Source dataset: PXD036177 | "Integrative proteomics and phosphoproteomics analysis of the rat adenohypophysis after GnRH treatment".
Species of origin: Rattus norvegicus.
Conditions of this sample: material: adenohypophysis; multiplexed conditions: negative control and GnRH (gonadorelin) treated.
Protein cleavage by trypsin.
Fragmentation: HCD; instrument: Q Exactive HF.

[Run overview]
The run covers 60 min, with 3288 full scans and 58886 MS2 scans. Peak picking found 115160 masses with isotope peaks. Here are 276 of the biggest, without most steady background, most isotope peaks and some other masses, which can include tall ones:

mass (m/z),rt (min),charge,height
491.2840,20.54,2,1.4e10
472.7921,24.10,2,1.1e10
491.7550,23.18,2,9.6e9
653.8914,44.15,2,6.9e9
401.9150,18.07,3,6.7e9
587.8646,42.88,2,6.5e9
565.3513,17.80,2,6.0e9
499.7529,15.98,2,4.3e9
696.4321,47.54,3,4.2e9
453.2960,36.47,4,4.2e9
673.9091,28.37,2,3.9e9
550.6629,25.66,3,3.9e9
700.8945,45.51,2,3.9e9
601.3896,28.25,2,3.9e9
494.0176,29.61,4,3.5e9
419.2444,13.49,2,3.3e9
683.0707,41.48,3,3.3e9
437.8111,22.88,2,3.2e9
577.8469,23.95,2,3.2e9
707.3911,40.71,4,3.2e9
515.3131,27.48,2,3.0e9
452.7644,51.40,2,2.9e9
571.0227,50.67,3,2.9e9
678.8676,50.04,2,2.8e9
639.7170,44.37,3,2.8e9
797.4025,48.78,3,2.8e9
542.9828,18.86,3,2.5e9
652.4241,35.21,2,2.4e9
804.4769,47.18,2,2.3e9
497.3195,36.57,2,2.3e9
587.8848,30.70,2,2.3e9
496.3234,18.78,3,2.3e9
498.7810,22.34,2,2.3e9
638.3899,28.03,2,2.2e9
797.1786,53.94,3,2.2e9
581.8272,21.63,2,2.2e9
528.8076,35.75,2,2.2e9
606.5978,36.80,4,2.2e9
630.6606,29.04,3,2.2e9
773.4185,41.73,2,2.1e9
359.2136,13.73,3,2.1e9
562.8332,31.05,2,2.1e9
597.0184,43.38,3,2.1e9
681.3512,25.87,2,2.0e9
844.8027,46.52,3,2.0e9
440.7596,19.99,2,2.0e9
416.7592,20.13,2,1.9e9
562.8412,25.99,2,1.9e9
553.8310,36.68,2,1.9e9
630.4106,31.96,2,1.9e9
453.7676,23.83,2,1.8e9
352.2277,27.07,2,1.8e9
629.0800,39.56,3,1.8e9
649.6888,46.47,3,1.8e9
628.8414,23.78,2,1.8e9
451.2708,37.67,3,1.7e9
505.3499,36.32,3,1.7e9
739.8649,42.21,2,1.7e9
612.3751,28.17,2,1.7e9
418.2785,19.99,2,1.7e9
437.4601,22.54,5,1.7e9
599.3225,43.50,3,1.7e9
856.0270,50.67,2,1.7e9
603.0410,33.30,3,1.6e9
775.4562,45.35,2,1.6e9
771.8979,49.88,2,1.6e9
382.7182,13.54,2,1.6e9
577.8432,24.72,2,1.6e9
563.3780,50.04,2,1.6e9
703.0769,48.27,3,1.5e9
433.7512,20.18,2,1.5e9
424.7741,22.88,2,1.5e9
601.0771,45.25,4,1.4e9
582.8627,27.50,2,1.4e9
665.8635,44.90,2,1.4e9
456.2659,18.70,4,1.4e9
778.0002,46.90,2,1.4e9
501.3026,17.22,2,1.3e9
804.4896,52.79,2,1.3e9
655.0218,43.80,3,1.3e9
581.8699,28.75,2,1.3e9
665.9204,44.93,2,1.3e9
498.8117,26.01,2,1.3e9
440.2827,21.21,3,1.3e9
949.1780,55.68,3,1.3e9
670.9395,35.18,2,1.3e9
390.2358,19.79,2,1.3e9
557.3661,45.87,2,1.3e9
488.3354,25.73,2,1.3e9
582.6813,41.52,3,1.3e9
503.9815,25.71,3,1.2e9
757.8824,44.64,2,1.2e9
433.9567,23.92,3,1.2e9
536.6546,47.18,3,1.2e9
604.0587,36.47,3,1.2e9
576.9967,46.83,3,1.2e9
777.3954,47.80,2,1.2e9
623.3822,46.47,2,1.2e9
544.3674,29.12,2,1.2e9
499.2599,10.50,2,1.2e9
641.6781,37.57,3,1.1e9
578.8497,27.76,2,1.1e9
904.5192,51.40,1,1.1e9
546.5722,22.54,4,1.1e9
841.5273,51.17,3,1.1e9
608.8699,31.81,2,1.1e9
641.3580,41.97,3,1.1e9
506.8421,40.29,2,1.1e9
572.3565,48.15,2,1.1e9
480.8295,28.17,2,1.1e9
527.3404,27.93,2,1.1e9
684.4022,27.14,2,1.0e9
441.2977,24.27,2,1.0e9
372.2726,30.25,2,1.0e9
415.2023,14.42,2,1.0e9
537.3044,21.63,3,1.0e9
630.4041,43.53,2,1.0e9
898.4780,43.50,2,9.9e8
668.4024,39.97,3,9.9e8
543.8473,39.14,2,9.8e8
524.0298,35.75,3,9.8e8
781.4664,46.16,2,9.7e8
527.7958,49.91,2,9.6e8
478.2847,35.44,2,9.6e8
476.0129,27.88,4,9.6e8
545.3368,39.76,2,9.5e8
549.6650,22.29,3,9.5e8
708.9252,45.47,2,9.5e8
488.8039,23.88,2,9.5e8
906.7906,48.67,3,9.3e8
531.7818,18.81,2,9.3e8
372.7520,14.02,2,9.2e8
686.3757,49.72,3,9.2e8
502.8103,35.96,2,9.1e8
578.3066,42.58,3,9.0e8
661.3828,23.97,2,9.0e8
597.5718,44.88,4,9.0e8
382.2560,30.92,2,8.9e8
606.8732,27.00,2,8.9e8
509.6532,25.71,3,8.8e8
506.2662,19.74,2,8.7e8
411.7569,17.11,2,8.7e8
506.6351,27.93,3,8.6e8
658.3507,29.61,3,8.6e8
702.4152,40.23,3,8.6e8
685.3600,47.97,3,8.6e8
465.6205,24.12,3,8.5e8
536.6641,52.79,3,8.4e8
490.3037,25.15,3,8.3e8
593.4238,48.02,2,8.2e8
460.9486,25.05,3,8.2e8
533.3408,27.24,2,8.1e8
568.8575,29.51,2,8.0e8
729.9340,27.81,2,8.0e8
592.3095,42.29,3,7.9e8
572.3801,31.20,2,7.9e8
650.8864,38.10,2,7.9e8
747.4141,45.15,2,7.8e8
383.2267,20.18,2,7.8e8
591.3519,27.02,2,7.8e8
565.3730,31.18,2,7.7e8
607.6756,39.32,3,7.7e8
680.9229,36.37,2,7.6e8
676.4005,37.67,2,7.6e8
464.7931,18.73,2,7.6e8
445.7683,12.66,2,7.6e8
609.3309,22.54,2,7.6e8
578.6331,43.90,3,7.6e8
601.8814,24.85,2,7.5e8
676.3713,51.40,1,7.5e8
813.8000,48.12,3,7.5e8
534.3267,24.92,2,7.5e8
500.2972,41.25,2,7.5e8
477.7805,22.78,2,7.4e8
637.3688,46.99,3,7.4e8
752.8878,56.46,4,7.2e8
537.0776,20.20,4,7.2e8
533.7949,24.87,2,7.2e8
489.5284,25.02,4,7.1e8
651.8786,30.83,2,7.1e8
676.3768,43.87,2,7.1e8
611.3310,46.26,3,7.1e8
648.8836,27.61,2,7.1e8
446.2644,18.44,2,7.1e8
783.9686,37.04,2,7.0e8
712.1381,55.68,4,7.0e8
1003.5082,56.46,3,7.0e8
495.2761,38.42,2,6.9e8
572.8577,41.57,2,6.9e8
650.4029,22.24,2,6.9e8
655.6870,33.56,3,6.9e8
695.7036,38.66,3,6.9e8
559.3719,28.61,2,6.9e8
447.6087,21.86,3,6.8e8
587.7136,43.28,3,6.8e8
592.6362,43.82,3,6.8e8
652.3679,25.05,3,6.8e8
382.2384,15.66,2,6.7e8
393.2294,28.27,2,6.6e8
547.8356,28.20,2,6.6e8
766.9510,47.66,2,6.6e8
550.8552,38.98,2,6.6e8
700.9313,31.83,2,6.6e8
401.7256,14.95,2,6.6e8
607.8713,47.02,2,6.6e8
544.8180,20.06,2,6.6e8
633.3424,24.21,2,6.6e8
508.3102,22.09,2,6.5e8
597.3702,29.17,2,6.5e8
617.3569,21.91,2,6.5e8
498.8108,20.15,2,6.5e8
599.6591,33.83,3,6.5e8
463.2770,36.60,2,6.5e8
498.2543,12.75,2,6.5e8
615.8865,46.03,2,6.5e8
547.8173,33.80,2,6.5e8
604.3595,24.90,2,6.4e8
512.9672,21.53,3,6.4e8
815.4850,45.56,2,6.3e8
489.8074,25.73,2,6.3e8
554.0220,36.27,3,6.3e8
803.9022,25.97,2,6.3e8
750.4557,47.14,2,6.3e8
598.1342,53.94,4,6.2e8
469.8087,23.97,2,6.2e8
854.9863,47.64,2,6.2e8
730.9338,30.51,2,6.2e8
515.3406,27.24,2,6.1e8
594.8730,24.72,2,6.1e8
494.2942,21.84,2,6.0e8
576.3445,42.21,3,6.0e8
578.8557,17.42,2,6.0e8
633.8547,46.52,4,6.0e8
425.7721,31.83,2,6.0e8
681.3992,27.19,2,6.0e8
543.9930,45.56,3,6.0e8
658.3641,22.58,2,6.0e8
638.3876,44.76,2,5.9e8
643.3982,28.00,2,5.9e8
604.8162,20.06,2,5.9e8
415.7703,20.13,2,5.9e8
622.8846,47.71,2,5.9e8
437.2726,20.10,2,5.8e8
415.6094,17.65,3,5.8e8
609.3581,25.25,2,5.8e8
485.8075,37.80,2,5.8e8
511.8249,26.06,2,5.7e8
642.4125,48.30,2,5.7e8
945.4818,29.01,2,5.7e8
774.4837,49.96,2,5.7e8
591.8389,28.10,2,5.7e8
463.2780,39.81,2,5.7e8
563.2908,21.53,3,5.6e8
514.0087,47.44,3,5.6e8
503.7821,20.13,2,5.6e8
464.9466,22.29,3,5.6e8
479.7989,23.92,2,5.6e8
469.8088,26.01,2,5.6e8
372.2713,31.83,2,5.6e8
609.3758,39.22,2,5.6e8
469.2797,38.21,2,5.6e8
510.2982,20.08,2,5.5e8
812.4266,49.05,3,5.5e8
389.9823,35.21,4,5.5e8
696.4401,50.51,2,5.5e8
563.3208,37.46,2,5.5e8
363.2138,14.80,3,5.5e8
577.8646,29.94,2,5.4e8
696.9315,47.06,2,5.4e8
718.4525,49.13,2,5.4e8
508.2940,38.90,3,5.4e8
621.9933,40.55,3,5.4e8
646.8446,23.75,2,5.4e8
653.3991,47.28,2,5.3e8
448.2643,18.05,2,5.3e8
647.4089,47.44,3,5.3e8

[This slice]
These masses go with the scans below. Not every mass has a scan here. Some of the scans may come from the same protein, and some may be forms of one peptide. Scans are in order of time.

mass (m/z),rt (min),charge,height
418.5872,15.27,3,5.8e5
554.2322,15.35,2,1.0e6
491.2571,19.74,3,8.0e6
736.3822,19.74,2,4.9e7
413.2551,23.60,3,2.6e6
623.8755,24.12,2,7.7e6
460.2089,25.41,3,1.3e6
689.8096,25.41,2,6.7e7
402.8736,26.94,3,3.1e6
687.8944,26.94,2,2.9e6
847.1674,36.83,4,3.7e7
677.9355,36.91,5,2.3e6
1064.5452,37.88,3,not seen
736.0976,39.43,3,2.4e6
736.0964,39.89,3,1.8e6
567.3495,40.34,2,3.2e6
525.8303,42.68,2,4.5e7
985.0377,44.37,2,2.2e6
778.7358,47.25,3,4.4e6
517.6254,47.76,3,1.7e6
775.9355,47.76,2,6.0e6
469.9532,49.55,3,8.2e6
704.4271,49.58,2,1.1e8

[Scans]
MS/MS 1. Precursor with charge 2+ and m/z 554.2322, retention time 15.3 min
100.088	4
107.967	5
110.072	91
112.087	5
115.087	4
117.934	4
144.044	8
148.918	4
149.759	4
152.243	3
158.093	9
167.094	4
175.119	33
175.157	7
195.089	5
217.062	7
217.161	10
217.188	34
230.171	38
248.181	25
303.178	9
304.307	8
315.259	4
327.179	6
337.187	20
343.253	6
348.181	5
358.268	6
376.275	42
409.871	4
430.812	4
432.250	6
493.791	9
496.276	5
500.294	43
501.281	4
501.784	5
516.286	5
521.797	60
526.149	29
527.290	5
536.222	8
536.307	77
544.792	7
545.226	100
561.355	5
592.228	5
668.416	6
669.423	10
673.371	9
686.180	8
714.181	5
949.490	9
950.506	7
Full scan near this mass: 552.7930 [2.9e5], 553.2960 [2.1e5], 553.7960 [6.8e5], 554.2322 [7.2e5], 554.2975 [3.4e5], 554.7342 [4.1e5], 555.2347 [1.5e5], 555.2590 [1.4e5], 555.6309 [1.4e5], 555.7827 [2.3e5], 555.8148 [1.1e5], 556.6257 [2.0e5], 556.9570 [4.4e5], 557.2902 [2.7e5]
Fragment annotation: nothing assigned
Best hit: not identified

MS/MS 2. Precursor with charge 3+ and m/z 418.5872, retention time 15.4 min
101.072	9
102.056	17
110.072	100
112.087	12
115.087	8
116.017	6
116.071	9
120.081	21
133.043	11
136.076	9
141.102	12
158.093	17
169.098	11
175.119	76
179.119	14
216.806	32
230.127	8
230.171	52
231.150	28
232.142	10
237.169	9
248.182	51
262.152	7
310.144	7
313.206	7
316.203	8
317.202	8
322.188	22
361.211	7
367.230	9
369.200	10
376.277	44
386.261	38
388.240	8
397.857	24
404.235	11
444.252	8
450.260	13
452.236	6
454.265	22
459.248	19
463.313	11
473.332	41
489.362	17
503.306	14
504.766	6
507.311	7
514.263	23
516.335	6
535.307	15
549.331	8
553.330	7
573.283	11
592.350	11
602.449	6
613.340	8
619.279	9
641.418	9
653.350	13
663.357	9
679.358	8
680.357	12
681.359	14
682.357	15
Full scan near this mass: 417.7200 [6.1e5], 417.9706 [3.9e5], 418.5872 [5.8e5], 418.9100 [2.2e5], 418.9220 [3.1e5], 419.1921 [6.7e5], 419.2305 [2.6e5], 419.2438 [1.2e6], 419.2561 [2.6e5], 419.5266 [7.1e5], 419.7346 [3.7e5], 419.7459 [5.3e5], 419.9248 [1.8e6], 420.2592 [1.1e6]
Fragment annotation: y1 = 376.277, y2 = 473.332, y2^2 = 237.169, y4 = 641.418, b2 = 514.263, b3 = 613.340, Imm-H = 110.072, cleaved tag = 230.171
Best hit: [TMT6plex]-M[Oxidation]HVPAPK[TMT6plex] - 95%
Protein: Ribosome biogenesis protein BOP1 (Bop1, Q562C2)

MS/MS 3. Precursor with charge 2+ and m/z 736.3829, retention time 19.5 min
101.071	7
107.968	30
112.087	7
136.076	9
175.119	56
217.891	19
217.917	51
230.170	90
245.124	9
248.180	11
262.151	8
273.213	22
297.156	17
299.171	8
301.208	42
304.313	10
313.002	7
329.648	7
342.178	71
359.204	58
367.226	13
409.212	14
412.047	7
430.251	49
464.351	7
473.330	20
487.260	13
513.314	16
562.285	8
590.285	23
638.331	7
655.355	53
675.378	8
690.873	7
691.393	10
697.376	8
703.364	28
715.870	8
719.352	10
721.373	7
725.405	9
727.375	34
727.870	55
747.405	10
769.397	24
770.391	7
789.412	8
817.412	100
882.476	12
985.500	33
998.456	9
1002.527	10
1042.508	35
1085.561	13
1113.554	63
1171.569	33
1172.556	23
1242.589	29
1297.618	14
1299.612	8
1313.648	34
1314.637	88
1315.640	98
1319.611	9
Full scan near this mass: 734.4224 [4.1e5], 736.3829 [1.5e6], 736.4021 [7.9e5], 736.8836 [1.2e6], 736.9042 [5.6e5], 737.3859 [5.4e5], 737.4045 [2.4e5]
Fragment annotation: y1 = 175.119, y2 = 262.151, y3 = 359.204, y4 = 487.260, y6 = 655.355, y7 = 769.397, y8 = 882.476, y9 = 1042.508, y10 = 1171.569, b1 = 301.208, b2 = 430.251, b3 = 590.285, b4 = 703.364, b5 = 817.412, b7 = 985.500, b8 = 1113.554, b10 = 1297.618, y2-NH3 = 245.124, y3-NH3 = 342.178, y6-NH3 = 638.331, a1 = 273.213, a3 = 562.285, a5 = 789.412, a8 = 1085.561, p-H2O^2 = 727.375, p-NH3^2 = 727.870, internal PAQ = 297.156, Imm-Q = 101.071, Imm-R-NH3 = 112.087, cleaved tag = 230.170
Best hit: [TMT6plex]-AEC[Carbamidomethyl]LNPAQPSR - 99%
Protein: Nidogen 1 (Nid1, F1LM84)

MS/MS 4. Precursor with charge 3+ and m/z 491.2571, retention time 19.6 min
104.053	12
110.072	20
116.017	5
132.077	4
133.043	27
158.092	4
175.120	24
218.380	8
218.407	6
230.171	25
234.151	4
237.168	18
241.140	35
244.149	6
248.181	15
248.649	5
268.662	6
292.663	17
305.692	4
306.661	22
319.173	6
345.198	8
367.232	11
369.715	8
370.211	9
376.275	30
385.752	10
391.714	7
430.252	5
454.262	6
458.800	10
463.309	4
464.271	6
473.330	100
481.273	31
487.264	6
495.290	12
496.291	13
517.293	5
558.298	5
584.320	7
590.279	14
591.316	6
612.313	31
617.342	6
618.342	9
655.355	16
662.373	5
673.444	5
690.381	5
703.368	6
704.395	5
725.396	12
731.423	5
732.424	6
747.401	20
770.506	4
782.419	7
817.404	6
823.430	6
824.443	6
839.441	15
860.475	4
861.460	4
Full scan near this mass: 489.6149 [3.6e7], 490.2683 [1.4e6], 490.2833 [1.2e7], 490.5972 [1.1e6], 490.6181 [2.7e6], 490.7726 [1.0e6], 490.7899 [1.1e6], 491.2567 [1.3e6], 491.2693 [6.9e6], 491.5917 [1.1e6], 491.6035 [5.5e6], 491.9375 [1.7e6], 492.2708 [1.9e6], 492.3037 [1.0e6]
The same neutral mass as scan 3, at another charge and at about the same time. Shared peaks include that scan's b2, b3, b4, b5, y1, y4 and y6.
Fragment annotation: y1 = 175.120, y4 = 487.264, y5 = 558.298, y6 = 655.355, b2 = 430.252, b3 = 590.279, b4 = 703.368, b5 = 817.404, y1-NH3 = 158.092, y6-H2O^2 = 319.173, Imm-C(cam) = 133.043, cleaved tag = 230.171
Best hit: [TMT6plex]-AEC[Carbamidomethyl]LNPAQPSR - 90%
Protein: Nidogen 1 (Nid1, F1LM84)
Likely also present: [TMT6plex]-HNMLGGC[Carbamidomethyl]PK[TMT6plex] (3+), giving y1 = 376.275, y2 = 473.330, b2 = 481.273, b3 = 612.313, y4 = 690.381, b4 = 725.396, y5 = 747.401, b5 = 782.419, b6 = 839.441

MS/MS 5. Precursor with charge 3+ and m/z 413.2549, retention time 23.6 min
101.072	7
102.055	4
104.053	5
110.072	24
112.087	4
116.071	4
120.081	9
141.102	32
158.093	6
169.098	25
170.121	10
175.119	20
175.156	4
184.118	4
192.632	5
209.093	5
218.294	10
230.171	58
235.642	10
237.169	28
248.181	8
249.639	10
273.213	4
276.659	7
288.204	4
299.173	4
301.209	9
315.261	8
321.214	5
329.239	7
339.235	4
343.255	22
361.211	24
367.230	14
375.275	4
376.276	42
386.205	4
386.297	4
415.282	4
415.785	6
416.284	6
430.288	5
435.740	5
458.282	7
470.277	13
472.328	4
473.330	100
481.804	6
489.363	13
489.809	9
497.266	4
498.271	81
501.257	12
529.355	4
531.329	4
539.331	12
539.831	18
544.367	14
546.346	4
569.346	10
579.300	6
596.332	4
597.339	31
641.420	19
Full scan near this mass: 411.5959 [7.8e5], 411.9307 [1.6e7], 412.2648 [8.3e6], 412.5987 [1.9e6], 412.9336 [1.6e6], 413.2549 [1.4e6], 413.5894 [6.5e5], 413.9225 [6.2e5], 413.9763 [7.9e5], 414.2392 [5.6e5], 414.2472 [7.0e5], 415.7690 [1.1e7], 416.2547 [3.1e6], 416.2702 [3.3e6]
Compared with scan 2, this peptide measures about 16.00 Da lighter. Recurring here: scan 2's y1, y2, y2^2 and y4. Moved by the same mass: that scan's b2 to 498.271, b3 to 597.339.
Fragment annotation: y1 = 376.276, y2 = 473.330, y2^2 = 237.169, y3 = 544.367, y4 = 641.420, y4^2 = 321.214, b1 = 361.211, b2 = 498.271, b2^2 = 249.639, b3 = 597.339, b3^2 = 299.173, a2 = 470.277, a3 = 569.346, internal PA-CO = 141.102, internal PA = 169.098, Imm-M = 104.053, Imm-H = 110.072, cleaved tag = 230.171
Best hit: [TMT6plex]-MHVPAPK[TMT6plex] - 99%
Protein: Ribosome biogenesis protein BOP1 (Bop1, Q562C2)

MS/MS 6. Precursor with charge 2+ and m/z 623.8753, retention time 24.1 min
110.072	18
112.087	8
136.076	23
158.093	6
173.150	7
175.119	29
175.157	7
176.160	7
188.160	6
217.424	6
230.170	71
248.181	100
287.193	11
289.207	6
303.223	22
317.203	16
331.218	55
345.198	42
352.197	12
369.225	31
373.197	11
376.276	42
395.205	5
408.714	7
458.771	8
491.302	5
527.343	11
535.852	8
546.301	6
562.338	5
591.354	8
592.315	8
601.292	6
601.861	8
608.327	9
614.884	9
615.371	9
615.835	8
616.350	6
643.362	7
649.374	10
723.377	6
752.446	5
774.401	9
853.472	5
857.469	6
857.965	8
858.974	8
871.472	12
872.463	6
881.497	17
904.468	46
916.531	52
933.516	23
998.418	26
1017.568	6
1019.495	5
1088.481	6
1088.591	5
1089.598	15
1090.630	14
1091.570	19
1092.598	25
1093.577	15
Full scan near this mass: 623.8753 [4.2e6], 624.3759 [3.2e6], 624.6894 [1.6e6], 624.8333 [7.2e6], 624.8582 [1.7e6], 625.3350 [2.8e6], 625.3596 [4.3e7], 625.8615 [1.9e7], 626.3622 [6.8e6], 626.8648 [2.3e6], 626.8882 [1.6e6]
Fragment annotation: y1 = 376.276, y2 = 491.302, y3 = 562.338, y4 = 649.374, y7 = 916.531, y7^2 = 458.771, b1 = 331.218, b7 = 871.472, b7-H2O = 853.472, a1 = 303.223, cleaved tag = 230.170
Best hit: [TMT6plex]-TPGLSADK[TMT6plex] - 99%
Protein: Deoxynucleotidyltransferase, terminal, interacting protein 2 (Dnttip2, D3ZHM7)

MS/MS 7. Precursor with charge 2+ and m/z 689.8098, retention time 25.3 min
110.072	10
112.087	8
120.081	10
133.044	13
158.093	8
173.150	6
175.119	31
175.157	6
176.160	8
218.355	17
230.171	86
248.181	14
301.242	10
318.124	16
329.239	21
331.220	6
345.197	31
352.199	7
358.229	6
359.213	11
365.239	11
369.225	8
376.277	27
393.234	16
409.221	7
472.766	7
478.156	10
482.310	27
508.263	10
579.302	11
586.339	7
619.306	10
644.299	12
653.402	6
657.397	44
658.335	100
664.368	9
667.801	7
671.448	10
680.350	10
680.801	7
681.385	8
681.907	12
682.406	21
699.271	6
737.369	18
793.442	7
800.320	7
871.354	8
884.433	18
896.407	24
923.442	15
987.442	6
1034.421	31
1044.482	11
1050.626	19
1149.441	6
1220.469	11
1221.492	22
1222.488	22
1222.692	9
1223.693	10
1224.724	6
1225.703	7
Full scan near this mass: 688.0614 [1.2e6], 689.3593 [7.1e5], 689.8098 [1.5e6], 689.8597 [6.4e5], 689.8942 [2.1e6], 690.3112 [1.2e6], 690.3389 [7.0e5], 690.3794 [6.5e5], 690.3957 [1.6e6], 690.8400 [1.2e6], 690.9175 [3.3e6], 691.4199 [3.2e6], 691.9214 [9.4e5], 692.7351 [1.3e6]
Fragment annotation: y1 = 175.119, y5 = 699.271, y6 = 800.320, y7 = 871.354, y8 = 1034.421, b1 = 345.197, b2 = 508.263, b3 = 579.302, b4 = 680.350, b5 = 737.369, b6 = 884.433, b7 = 1044.482, y1-NH3 = 158.093, y2-NH3 = 318.124, y3-NH3 = 478.156, p-H2O^2 = 680.801, Imm-R-NH3 = 112.087, Imm-F = 120.081, Imm-C(cam) = 133.044, cleaved tag = 230.171
Best hit: [TMT6plex]-DYATGFC[Carbamidomethyl]C[Carbamidomethyl]R - 99%
Protein: Nidogen 1 (Nid1, F1LM84)

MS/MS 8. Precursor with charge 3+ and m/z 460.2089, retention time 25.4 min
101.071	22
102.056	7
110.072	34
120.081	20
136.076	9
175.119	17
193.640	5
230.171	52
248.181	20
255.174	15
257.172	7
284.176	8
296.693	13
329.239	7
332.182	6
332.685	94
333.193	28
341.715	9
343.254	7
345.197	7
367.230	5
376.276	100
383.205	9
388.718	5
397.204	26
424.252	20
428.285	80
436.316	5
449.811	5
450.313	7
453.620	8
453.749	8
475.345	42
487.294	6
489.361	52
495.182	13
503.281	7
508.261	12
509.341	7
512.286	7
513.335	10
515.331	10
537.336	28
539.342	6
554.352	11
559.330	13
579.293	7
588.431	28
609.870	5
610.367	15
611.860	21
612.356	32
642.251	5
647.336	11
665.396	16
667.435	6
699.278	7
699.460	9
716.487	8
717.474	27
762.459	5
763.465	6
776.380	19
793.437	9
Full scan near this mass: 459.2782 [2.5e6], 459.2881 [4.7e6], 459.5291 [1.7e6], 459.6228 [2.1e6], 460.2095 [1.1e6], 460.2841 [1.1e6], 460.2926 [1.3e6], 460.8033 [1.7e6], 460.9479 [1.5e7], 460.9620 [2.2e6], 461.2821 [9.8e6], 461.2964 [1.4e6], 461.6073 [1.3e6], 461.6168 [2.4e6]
The same neutral mass as scan 7, in a different charge state and at about the same time. The peaks in common include scan 7's b1, b2, b3, y1 and y5.
Fragment annotation: y1 = 175.119, y3 = 495.182, y4 = 642.251, y5 = 699.278, b1 = 345.197, b2 = 508.261, b3 = 579.293, Imm-F = 120.081, Imm-Y = 136.076, cleaved tag = 230.171
Best hit: [TMT6plex]-DYATGFC[Carbamidomethyl]C[Carbamidomethyl]R - 90%
Protein: Nidogen 1 (Nid1, F1LM84)
Likely also present: [TMT6plex]-HGIQQVLK[TMT6plex] (3+), giving y1 = 376.276, b2 = 424.252, y2 = 489.361, b3 = 537.336, y3 = 588.431, b4 = 665.396, y4 = 716.487

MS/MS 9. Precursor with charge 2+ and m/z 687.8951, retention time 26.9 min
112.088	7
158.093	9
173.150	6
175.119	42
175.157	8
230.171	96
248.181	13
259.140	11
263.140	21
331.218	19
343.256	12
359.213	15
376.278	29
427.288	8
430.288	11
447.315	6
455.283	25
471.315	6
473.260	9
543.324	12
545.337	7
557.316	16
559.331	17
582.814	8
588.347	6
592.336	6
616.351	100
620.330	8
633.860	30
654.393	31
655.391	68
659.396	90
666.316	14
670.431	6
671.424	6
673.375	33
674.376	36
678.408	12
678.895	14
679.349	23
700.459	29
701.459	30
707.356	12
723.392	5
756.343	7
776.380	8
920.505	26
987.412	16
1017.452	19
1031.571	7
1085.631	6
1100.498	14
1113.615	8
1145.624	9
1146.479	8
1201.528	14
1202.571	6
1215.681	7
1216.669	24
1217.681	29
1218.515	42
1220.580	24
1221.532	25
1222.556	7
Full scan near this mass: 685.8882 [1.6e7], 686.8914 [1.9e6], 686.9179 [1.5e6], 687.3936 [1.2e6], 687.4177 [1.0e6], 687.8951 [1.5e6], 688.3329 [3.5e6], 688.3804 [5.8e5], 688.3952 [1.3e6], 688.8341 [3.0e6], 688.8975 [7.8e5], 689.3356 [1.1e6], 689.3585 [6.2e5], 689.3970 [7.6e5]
Fragment annotation: y1 = 376.278, y6 = 920.505, b2 = 455.283, b5 = 723.392, b4-NH3 = 592.336, a2 = 427.288, p-H2O^2 = 678.895, cleaved tag = 230.171
Best hit: [TMT6plex]-PQPGNFEK[TMT6plex] - 30%; [TMT6plex]-LEADRMAALR - 5%
Protein: Sorting and assembly machinery component 50 homolog (Samm50, Q6AXV4), if the peptide is right

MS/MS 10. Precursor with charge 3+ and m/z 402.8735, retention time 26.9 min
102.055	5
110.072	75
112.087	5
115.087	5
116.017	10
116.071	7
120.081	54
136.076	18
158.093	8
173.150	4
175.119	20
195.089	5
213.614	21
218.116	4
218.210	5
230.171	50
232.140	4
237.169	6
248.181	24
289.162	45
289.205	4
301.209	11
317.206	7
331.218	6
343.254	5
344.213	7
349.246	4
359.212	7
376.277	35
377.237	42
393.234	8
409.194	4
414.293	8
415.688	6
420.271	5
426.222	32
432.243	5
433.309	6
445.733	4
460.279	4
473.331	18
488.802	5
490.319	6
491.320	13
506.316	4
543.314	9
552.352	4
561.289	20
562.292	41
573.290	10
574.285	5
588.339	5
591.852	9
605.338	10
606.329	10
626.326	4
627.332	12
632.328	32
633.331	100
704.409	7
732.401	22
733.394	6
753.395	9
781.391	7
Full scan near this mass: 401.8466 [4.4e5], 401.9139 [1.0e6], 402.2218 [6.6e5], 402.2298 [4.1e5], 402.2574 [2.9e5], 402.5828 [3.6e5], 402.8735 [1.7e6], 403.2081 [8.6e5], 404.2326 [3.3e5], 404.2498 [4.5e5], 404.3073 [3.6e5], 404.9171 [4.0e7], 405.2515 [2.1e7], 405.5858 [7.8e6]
Fragment annotation: y1 = 175.119, y2 = 232.140, y3 = 289.162, y4 = 426.222, y4^2 = 213.614, y5 = 573.290, y7^2 = 415.688, b1 = 377.237, b4 = 781.391, y1-NH3 = 158.093, y4-NH3 = 409.194, a1 = 349.246, a3 = 606.329, a4 = 753.395, Imm-H = 110.072, Imm-R-NH3 = 112.087, Imm-F = 120.081, cleaved tag = 230.171
Best hit: [TMT6plex]-FPC[Carbamidomethyl]FHGGR - 99%
Protein: Contactin-associated protein 1 (Cntnap1, P97846)

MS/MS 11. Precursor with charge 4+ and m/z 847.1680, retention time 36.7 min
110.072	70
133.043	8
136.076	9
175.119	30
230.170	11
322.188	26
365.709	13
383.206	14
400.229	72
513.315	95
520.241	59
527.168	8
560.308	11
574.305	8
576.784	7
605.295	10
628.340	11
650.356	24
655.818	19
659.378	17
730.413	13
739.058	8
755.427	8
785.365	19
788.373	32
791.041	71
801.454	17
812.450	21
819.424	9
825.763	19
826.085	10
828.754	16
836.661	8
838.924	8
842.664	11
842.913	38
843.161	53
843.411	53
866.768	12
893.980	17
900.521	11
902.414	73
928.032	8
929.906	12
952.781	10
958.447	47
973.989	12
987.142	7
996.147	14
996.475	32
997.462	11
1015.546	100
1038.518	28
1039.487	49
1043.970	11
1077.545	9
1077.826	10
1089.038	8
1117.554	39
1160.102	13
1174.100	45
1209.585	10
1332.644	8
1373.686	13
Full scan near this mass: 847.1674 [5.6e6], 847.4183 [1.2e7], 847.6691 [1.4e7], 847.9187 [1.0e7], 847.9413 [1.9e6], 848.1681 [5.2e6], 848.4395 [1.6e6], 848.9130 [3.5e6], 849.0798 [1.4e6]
Fragment annotation: y1 = 175.119, y3 = 400.229, y4 = 513.315, y5 = 628.340, y6 = 788.373, y7 = 902.414, y8 = 1039.487, y8^2 = 520.241, y9^2 = 576.784, y10 = 1209.585, y10^2 = 605.295, y11^2 = 655.818, y17^2 = 1043.970, y19^3 = 791.041, b3 = 560.308, b4 = 659.378, b5 = 730.413, b6 = 801.454, b7 = 900.521, b8 = 1015.546, b10^2 = 650.356, b12^2 = 755.427, b13^2 = 812.450, b14^2 = 893.980, b15^2 = 973.989, b16^2 = 1038.518, b17^2 = 1089.038, b18^2 = 1117.554, b19^2 = 1174.100, b20^3 = 828.754, b21^3 = 866.768, b23^3 = 958.447, b24^3 = 996.147, y3-NH3 = 383.206, y15-H2O^2 = 929.906, p-H2O^4 = 842.664, p-NH3^4 = 842.913, internal HNC[Carbamidomethyl]D = 527.168, Imm-H = 110.072, Imm-C(cam) = 133.043, Imm-Y = 136.076, cleaved tag = 230.170, p-NH3^4+i = 843.161, p-NH3^4+2i = 843.411, b24^3+i = 996.475
Best hit: [TMT6plex]-GIC[Carbamidomethyl]VAAVDQRPINYC[Carbamidomethyl]ETGLHNC[Carbamidomethyl]DIPQR - 99%
Protein: Nidogen 1 (Nid1, F1LM84)

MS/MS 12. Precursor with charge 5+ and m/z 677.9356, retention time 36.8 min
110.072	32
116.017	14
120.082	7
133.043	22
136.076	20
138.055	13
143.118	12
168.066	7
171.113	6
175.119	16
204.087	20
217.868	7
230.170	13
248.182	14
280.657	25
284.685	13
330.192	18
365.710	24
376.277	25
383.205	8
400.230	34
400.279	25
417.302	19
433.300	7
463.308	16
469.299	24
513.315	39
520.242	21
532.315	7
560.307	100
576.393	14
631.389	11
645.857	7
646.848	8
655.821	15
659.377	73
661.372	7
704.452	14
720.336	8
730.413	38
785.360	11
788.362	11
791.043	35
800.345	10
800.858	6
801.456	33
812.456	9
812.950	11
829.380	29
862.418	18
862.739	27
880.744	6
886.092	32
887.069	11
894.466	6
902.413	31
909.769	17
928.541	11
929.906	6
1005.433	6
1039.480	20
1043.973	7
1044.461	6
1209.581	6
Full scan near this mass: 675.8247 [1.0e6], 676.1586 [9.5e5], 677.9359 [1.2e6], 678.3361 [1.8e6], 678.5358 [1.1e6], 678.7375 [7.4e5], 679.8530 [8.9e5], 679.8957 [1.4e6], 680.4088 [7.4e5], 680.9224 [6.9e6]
The same neutral mass as scan 11, in a different charge state and at about the same time. The peaks in common include scan 11's y6, y7, y8, y8^2, y10, y11^2, y17^2 and y19^3.
Fragment annotation: y1 = 175.119, y3 = 400.230, y4 = 513.315, y6 = 788.362, y7 = 902.413, y8 = 1039.480, y8^2 = 520.242, y10 = 1209.581, y11^2 = 655.821, y12^2 = 720.336, y13^2 = 800.345, y17^2 = 1043.973, y19^3 = 791.043, y20^3 = 829.380, y21^3 = 862.418, y22^3 = 886.092, y23^3 = 909.769, b2 = 400.279, b3 = 560.307, b4 = 659.377, b5 = 730.413, b6 = 801.456, b13^2 = 812.456, y3-NH3 = 383.205, y15-H2O^2 = 929.906, a3 = 532.315, internal VA-CO = 143.118, internal VA = 171.113, Imm-H = 110.072, Imm-C(cam) = 133.043, Imm-Y = 136.076, cleaved tag = 230.170
Best hit: [TMT6plex]-GIC[Carbamidomethyl]VAAVDQRPINYC[Carbamidomethyl]ETGLHNC[Carbamidomethyl]DIPQR - 99%
Protein: Nidogen 1 (Nid1, F1LM84)

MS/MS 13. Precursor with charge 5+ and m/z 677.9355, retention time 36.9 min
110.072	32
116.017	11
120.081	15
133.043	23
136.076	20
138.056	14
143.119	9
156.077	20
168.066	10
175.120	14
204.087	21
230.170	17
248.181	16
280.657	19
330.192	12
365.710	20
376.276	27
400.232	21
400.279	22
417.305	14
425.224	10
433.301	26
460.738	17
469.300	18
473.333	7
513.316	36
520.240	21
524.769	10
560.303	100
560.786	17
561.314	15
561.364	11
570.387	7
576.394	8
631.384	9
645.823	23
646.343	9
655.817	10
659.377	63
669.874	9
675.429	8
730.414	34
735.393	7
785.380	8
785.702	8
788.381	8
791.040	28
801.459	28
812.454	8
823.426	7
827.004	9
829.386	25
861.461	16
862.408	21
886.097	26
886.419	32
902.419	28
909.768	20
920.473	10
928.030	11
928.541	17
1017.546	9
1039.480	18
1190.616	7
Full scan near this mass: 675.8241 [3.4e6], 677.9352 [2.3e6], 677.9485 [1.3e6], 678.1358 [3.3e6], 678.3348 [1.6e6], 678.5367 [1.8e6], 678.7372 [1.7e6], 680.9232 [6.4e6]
Same precursor as scan 12 and at about the same time. The peaks in common include that scan's y8, y8^2, y11^2, y19^3, y20^3, y21^3, y22^3 and y23^3.
Fragment annotation: y1 = 175.120, y3 = 400.232, y4 = 513.316, y6 = 788.381, y7 = 902.419, y8 = 1039.480, y8^2 = 520.240, y11^2 = 655.817, y19^3 = 791.040, y20^3 = 829.386, y21^3 = 862.408, y22^3 = 886.097, y23^3 = 909.768, b2 = 400.279, b3 = 560.303, b4 = 659.377, b5 = 730.414, b6 = 801.459, b13^2 = 812.454, a4 = 631.384, Imm-H = 110.072, Imm-C(cam) = 133.043, Imm-Y = 136.076, cleaved tag = 230.170
Best hit: [TMT6plex]-GIC[Carbamidomethyl]VAAVDQRPINYC[Carbamidomethyl]ETGLHNC[Carbamidomethyl]DIPQR - 99%
Protein: Nidogen 1 (Nid1, F1LM84)

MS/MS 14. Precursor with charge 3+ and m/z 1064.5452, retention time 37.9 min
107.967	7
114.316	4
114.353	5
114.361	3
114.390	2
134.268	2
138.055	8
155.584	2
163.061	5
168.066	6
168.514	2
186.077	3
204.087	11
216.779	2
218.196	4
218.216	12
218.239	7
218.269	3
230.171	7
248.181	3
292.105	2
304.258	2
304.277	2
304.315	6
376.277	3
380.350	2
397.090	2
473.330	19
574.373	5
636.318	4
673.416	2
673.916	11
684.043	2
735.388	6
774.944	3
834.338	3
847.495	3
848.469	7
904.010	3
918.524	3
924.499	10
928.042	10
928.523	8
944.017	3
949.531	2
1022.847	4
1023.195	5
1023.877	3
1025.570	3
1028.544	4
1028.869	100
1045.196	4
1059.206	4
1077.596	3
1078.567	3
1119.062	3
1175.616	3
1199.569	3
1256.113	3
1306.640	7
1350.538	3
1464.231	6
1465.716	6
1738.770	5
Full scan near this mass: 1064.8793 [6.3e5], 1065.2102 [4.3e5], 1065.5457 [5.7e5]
Fragment annotation: nothing assigned
Best hit: none found

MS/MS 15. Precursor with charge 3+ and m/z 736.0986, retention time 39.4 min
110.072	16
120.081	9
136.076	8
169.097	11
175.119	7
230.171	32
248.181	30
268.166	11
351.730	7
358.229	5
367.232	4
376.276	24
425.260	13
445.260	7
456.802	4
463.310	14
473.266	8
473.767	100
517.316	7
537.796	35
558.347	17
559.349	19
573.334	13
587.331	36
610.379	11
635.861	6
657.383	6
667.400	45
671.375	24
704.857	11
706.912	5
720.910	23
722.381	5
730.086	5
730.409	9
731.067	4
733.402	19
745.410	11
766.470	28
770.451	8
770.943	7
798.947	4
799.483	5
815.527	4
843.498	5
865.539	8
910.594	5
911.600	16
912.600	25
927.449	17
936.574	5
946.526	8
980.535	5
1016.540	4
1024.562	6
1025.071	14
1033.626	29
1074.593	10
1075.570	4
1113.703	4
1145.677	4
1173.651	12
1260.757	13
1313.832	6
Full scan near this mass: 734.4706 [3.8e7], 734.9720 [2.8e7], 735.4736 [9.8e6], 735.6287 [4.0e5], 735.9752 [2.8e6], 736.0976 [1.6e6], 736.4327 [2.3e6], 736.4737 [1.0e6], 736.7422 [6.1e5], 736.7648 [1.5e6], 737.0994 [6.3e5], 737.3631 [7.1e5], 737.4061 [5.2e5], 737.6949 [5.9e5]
Fragment annotation: y1 = 376.276, y2 = 463.310, y3 = 610.379, y4 = 667.400, y5 = 766.470, y6 = 865.539, y7 = 936.574, y8 = 1033.626, y8^2 = 517.316, y10 = 1260.757, b2^2 = 351.730, b4 = 946.526, b4^2 = 473.767, b5 = 1074.593, b5^2 = 537.796, b6 = 1173.651, b6^2 = 587.331, b7^2 = 635.861, b8^2 = 671.375, b9^2 = 720.910, b10^2 = 770.451, b11^2 = 798.947, p-H2O^3 = 730.086, internal PA = 169.097, internal VPA = 268.166, internal VPAV = 367.232, Imm-F = 120.081, cleaved tag = 230.171
Best hit: [TMT6plex]-K[TMT6plex]DEN[Deamidated]QVPAVVGFSK[TMT6plex] - 98%
Protein: Nidogen 1 (Nid1, F1LM84)

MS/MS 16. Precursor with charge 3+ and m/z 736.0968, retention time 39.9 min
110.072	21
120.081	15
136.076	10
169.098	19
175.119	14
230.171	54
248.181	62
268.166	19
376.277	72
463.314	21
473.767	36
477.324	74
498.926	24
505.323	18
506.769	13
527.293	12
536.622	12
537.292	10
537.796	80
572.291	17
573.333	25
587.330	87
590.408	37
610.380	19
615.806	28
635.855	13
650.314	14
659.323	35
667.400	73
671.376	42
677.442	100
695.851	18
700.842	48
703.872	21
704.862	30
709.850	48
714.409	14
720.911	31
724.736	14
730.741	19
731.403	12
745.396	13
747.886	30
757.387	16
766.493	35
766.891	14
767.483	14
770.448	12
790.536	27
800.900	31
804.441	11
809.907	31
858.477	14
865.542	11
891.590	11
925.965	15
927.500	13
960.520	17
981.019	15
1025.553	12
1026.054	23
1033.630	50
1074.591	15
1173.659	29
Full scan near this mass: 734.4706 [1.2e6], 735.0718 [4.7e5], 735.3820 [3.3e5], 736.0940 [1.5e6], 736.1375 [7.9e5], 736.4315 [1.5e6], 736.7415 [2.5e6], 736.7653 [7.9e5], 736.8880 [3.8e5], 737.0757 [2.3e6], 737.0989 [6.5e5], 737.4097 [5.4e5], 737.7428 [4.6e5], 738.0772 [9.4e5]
The same precursor as scan 15. Shared peaks include scan 15's b9^2, b10^2, y1, y2, y3, y4, y6 and y8.
Fragment annotation: y1 = 376.277, y2 = 463.314, y3 = 610.380, y4 = 667.400, y6 = 865.542, y8 = 1033.630, b4^2 = 473.767, b5 = 1074.591, b5^2 = 537.796, b6 = 1173.659, b6^2 = 587.330, b7^2 = 635.855, b8^2 = 671.376, b9^2 = 720.911, b10^2 = 770.448, internal VPA = 268.166, Imm-F = 120.081, cleaved tag = 230.171
Best hit: [TMT6plex]-K[TMT6plex]DEN[Deamidated]QVPAVVGFSK[TMT6plex] - 95%
Protein: Nidogen 1 (Nid1, F1LM84)

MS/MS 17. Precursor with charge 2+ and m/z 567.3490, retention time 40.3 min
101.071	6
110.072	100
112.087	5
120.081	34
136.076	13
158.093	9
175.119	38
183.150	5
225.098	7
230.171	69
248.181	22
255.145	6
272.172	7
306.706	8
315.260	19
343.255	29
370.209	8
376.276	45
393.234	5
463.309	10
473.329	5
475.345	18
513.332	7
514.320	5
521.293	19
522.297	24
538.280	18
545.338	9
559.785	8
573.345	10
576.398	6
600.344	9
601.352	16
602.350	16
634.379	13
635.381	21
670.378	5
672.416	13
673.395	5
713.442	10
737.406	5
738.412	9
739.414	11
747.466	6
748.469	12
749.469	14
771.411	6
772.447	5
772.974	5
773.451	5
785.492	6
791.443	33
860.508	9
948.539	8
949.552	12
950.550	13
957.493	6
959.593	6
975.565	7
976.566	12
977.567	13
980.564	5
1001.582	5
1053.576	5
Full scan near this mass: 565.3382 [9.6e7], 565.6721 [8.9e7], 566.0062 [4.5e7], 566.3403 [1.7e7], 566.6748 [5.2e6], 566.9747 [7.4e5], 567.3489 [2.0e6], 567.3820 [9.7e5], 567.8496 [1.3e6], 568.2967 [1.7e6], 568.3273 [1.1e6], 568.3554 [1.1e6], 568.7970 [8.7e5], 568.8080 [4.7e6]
Fragment annotation: y1 = 175.119, y7 = 791.443, b1 = 343.255, b5 = 713.442, b6 = 860.508, y1-NH3 = 158.093, a1 = 315.260, Imm-R-NH3 = 112.087, Imm-F = 120.081, cleaved tag = 230.171
Best hit: [TMT6plex]-LPTTAFVR - 95%
Protein: Senataxin (Setx, A0A8I5ZYQ6)

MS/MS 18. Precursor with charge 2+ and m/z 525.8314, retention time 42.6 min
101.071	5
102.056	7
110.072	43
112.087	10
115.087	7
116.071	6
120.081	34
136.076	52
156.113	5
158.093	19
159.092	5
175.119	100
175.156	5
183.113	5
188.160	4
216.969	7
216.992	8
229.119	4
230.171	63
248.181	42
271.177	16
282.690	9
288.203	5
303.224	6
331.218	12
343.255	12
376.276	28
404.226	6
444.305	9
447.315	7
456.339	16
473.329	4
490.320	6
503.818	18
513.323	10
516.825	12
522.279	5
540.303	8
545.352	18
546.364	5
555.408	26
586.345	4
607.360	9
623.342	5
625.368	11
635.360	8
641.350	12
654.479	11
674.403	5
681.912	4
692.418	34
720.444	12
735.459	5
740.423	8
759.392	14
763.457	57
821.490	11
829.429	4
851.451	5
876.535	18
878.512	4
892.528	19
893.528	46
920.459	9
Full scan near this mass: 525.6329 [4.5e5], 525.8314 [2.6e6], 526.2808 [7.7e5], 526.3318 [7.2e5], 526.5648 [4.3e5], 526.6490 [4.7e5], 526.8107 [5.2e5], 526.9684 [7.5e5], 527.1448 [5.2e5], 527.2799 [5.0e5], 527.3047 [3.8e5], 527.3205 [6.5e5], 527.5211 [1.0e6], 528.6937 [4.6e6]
Fragment annotation: y1 = 175.119, y2 = 288.203, y5 = 607.360, y6 = 720.444, b1 = 331.218, b2 = 444.305, b3 = 545.352, b4 = 692.418, b5 = 763.457, b6 = 876.535, y1-NH3 = 158.093, y2-NH3 = 271.177, b4-H2O = 674.403, a1 = 303.224, a5 = 735.459, p-H2O^2 = 516.825, Imm-R-NH3 = 112.087, Imm-F = 120.081, cleaved tag = 230.171
Best hit: [TMT6plex]-TLTFALR - 99%
Protein: m7GpppX diphosphatase (Dcps, Q8K4F7)

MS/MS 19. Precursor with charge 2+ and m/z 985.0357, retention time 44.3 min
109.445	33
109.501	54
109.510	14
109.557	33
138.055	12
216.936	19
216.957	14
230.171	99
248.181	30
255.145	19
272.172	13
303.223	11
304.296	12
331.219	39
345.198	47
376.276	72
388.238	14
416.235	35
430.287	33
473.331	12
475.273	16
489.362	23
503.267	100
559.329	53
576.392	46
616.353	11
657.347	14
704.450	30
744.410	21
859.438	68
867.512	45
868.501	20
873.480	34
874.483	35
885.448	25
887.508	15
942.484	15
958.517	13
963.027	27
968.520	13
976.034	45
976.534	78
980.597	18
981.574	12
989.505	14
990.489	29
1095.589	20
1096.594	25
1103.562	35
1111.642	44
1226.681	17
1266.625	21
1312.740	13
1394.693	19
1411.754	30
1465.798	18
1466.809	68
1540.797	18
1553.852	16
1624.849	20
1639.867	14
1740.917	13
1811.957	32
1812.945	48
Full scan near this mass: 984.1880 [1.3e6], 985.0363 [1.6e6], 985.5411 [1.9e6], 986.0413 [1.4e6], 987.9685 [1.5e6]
Fragment annotation: y2 = 272.172, y8 = 873.480, y14 = 1465.798, b1 = 345.198, b2 = 416.235, b3 = 503.267, b5 = 657.347, b9 = 1095.589, y2-NH3 = 255.145, a2 = 388.238, a3 = 475.273, cleaved tag = 230.171, y8+i = 874.483, b9+i = 1096.594, y14+i = 1466.809
Best hit: [TMT6plex]-DASPGPLIDVSNISTPR via the M+1 peak - 75%
Protein: Exocyst complex component 4 (Exoc4, Q62824), if the peptide is right

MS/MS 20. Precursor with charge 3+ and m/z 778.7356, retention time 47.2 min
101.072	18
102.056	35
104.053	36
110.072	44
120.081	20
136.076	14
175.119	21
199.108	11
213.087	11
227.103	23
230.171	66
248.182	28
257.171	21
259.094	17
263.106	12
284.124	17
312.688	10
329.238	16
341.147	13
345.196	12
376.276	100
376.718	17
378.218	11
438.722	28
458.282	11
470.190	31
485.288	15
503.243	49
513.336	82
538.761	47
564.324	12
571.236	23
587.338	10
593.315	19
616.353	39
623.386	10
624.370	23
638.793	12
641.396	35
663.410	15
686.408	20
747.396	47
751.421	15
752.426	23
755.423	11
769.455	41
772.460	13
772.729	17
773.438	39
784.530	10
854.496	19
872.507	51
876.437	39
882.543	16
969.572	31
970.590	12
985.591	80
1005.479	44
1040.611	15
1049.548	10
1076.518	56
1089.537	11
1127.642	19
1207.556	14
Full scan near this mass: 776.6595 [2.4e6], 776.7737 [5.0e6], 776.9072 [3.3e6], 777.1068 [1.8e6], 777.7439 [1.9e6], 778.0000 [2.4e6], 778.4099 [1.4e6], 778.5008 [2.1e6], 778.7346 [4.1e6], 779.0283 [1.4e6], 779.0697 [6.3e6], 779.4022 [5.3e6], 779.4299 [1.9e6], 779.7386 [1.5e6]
Fragment annotation: y1 = 376.276, y2 = 513.336, y2^2 = 257.171, y3 = 641.396, y4 = 769.455, y5 = 882.543, y6 = 969.572, y6^2 = 485.288, y7 = 1040.611, y8 = 1127.642, y8^2 = 564.324, b1 = 345.196, b2 = 458.282, b4 = 616.353, b5 = 747.396, b6 = 876.437, b7 = 1005.479, b8 = 1076.518, b9 = 1207.556, y3-H2O = 623.386, y3-NH3 = 624.370, y3-NH3^2 = 312.688, y4-NH3 = 752.426, y4-NH3^2 = 376.718, p-H2O^3 = 772.729, internal EE = 259.094, Imm-Q = 101.072, Imm-E = 102.056, Imm-M = 104.053, Imm-H = 110.072, cleaved tag = 230.171
Best hit: [TMT6plex]-DISAMEEAMSASLQQHK[TMT6plex] - 99%
Protein: Exocyst complex component 4 (Exoc4, Q62824)

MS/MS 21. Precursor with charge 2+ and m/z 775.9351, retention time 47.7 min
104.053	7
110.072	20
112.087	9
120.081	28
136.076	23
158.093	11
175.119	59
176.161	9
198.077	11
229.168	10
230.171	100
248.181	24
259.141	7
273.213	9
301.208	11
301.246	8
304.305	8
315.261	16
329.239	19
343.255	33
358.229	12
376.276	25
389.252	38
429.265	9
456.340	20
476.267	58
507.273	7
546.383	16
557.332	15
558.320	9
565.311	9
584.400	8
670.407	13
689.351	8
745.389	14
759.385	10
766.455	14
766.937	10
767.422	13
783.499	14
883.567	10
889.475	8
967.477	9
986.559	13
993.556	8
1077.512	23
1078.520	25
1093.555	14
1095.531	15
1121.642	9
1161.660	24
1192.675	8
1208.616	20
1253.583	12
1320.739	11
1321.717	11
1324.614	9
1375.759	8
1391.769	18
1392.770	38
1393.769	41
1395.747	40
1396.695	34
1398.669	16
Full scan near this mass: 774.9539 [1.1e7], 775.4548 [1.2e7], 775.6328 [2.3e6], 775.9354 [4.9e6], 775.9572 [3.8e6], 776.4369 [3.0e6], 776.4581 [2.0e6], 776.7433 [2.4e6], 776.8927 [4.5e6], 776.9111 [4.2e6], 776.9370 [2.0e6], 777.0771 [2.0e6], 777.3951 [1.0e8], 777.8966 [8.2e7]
Fragment annotation: y1 = 175.119, y4 = 565.311, y8 = 967.477, y9 = 1095.531, y10 = 1208.616, b1 = 343.255, b2 = 456.340, b3 = 584.400, b7 = 986.559, y1-NH3 = 158.093, y9-H2O = 1077.512, a1 = 315.261, p-H2O^2 = 766.937, p-NH3^2 = 767.422, Imm-M = 104.053, Imm-R-NH3 = 112.087, Imm-Y = 136.076, cleaved tag = 230.171, y9-H2O+i = 1078.520
Best hit: [TMT6plex]-IIQMAAEYVQR - 99%
Protein: Nidogen 1 (Nid1, F1LM84)

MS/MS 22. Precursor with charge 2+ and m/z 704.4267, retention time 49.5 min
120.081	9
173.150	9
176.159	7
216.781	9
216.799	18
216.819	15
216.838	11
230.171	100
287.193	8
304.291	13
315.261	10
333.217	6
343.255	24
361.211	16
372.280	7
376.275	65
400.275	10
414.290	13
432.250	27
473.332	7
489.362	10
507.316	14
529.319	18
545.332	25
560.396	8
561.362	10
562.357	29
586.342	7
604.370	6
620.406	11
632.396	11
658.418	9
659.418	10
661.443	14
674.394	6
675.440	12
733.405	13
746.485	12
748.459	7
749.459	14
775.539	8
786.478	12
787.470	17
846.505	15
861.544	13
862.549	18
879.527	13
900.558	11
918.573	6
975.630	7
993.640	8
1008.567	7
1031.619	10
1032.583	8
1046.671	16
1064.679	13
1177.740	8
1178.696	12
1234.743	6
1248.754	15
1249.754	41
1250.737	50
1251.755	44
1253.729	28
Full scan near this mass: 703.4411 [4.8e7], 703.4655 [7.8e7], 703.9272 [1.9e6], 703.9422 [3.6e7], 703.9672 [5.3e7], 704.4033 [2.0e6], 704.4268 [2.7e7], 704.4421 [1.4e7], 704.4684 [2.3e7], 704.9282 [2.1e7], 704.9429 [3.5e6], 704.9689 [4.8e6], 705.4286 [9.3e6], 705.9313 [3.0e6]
Fragment annotation: y1 = 376.275, y2 = 562.357, y3 = 675.440, y5 = 879.527, y6 = 1008.567, b1 = 287.193, b2 = 400.275, b3 = 529.319, b4 = 586.342, b5 = 733.405, b6 = 846.505, b7 = 1032.583, y2-NH3 = 545.332, y3-NH3 = 658.418, a2 = 372.280, Imm-F = 120.081, cleaved tag = 230.171
Best hit: [TMT6plex]-GLEGFLWK[TMT6plex] - 99%
Protein: Nidogen 1 (Nid1, F1LM84)

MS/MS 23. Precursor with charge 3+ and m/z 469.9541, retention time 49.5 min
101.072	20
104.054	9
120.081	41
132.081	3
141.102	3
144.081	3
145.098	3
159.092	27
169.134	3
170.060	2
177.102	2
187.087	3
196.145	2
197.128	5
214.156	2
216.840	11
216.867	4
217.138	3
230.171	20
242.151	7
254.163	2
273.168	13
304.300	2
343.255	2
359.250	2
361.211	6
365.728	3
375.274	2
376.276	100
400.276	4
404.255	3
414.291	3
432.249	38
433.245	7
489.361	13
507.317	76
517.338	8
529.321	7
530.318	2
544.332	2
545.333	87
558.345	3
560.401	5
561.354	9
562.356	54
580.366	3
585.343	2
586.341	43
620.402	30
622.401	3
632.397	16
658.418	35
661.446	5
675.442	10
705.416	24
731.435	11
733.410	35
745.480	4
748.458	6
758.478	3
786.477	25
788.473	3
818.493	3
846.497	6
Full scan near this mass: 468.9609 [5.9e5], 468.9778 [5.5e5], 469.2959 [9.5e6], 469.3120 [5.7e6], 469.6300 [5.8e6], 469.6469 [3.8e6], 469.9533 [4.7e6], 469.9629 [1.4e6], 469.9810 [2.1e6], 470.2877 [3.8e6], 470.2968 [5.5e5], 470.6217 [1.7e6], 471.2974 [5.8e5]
Same neutral mass as scan 22, at another charge and at about the same time. Recurring here: that scan's b2, b3, b4, b5, b6, y1, y2 and y3.
Fragment annotation: y1 = 376.276, y2 = 562.356, y3 = 675.442, b2 = 400.276, b3 = 529.321, b4 = 586.341, b5 = 733.410, b6 = 846.497, y1-NH3 = 359.250, y2-NH3 = 545.333, y2-NH3^2 = 273.168, y3-NH3 = 658.418, a4 = 558.345, a5 = 705.416, Imm-F = 120.081, Imm-W = 159.092, cleaved tag = 230.171
Best hit: [TMT6plex]-GLEGFLWK[TMT6plex] - 99%
Protein: Nidogen 1 (Nid1, F1LM84)
Likely also present: [TMT6plex]-IAFAITAIK[TMT6plex] (3+), giving b2 = 414.291, y2 = 489.361, y3 = 560.401, b4 = 632.397, y4 = 661.446, b5 = 745.480

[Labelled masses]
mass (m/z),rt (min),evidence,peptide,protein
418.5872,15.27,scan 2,[TMT6plex]-M[Oxidation]HVPAPK[TMT6plex],Bop1
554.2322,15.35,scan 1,unassigned,-
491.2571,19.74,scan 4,[TMT6plex]-AEC[Carbamidomethyl]LNPAQPSR,Nid1
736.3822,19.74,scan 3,[TMT6plex]-AEC[Carbamidomethyl]LNPAQPSR,Nid1
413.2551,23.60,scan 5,[TMT6plex]-MHVPAPK[TMT6plex],Bop1
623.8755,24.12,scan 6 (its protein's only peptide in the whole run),[TMT6plex]-TPGLSADK[TMT6plex],Dnttip2 (rests on one peptide)
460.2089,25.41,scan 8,[TMT6plex]-DYATGFC[Carbamidomethyl]C[Carbamidomethyl]R,Nid1
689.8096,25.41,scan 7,[TMT6plex]-DYATGFC[Carbamidomethyl]C[Carbamidomethyl]R,Nid1
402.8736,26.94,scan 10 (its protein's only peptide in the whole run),[TMT6plex]-FPC[Carbamidomethyl]FHGGR,Cntnap1 (rests on one peptide)
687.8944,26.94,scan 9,[TMT6plex]-PQPGNFEK[TMT6plex] (only a guess),"Samm50, if the peptide is right"
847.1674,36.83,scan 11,[TMT6plex]-GIC[Carbamidomethyl]VAAVDQRPINYC[Carbamidomethyl]ETGLHNC[Carbamidomethyl]DIPQR,Nid1
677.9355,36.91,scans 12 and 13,[TMT6plex]-GIC[Carbamidomethyl]VAAVDQRPINYC[Carbamidomethyl]ETGLHNC[Carbamidomethyl]DIPQR,Nid1
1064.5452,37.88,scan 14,unassigned,-
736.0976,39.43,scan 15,[TMT6plex]-K[TMT6plex]DEN[Deamidated]QVPAVVGFSK[TMT6plex],Nid1
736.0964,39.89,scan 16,[TMT6plex]-K[TMT6plex]DEN[Deamidated]QVPAVVGFSK[TMT6plex],Nid1
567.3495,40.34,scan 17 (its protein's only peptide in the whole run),[TMT6plex]-LPTTAFVR,Setx (rests on one peptide)
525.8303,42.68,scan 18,[TMT6plex]-TLTFALR,Dcps
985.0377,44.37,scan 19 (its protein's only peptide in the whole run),[TMT6plex]-DASPGPLIDVSNISTPR via the M+1 peak (uncertain),"Exoc4, if the peptide is right (rests on one peptide)"
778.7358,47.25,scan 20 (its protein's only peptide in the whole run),[TMT6plex]-DISAMEEAMSASLQQHK[TMT6plex],Exoc4 (rests on one peptide)
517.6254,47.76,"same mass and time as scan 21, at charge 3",[TMT6plex]-IIQMAAEYVQR,Nid1
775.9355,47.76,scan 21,[TMT6plex]-IIQMAAEYVQR,Nid1
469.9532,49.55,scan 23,[TMT6plex]-GLEGFLWK[TMT6plex],Nid1
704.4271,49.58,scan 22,[TMT6plex]-GLEGFLWK[TMT6plex],Nid1

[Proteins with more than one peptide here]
- Scans 3, 4, 7, 8, 11, 12, 13, 15, 16, 21, 22 and 23: 6 peptides of Nidogen 1 (Nid1, F1LM84). These scans cover residues 130-140, 210-231, 404-412, 747-773 and 1132-1142 of its 1246 residues.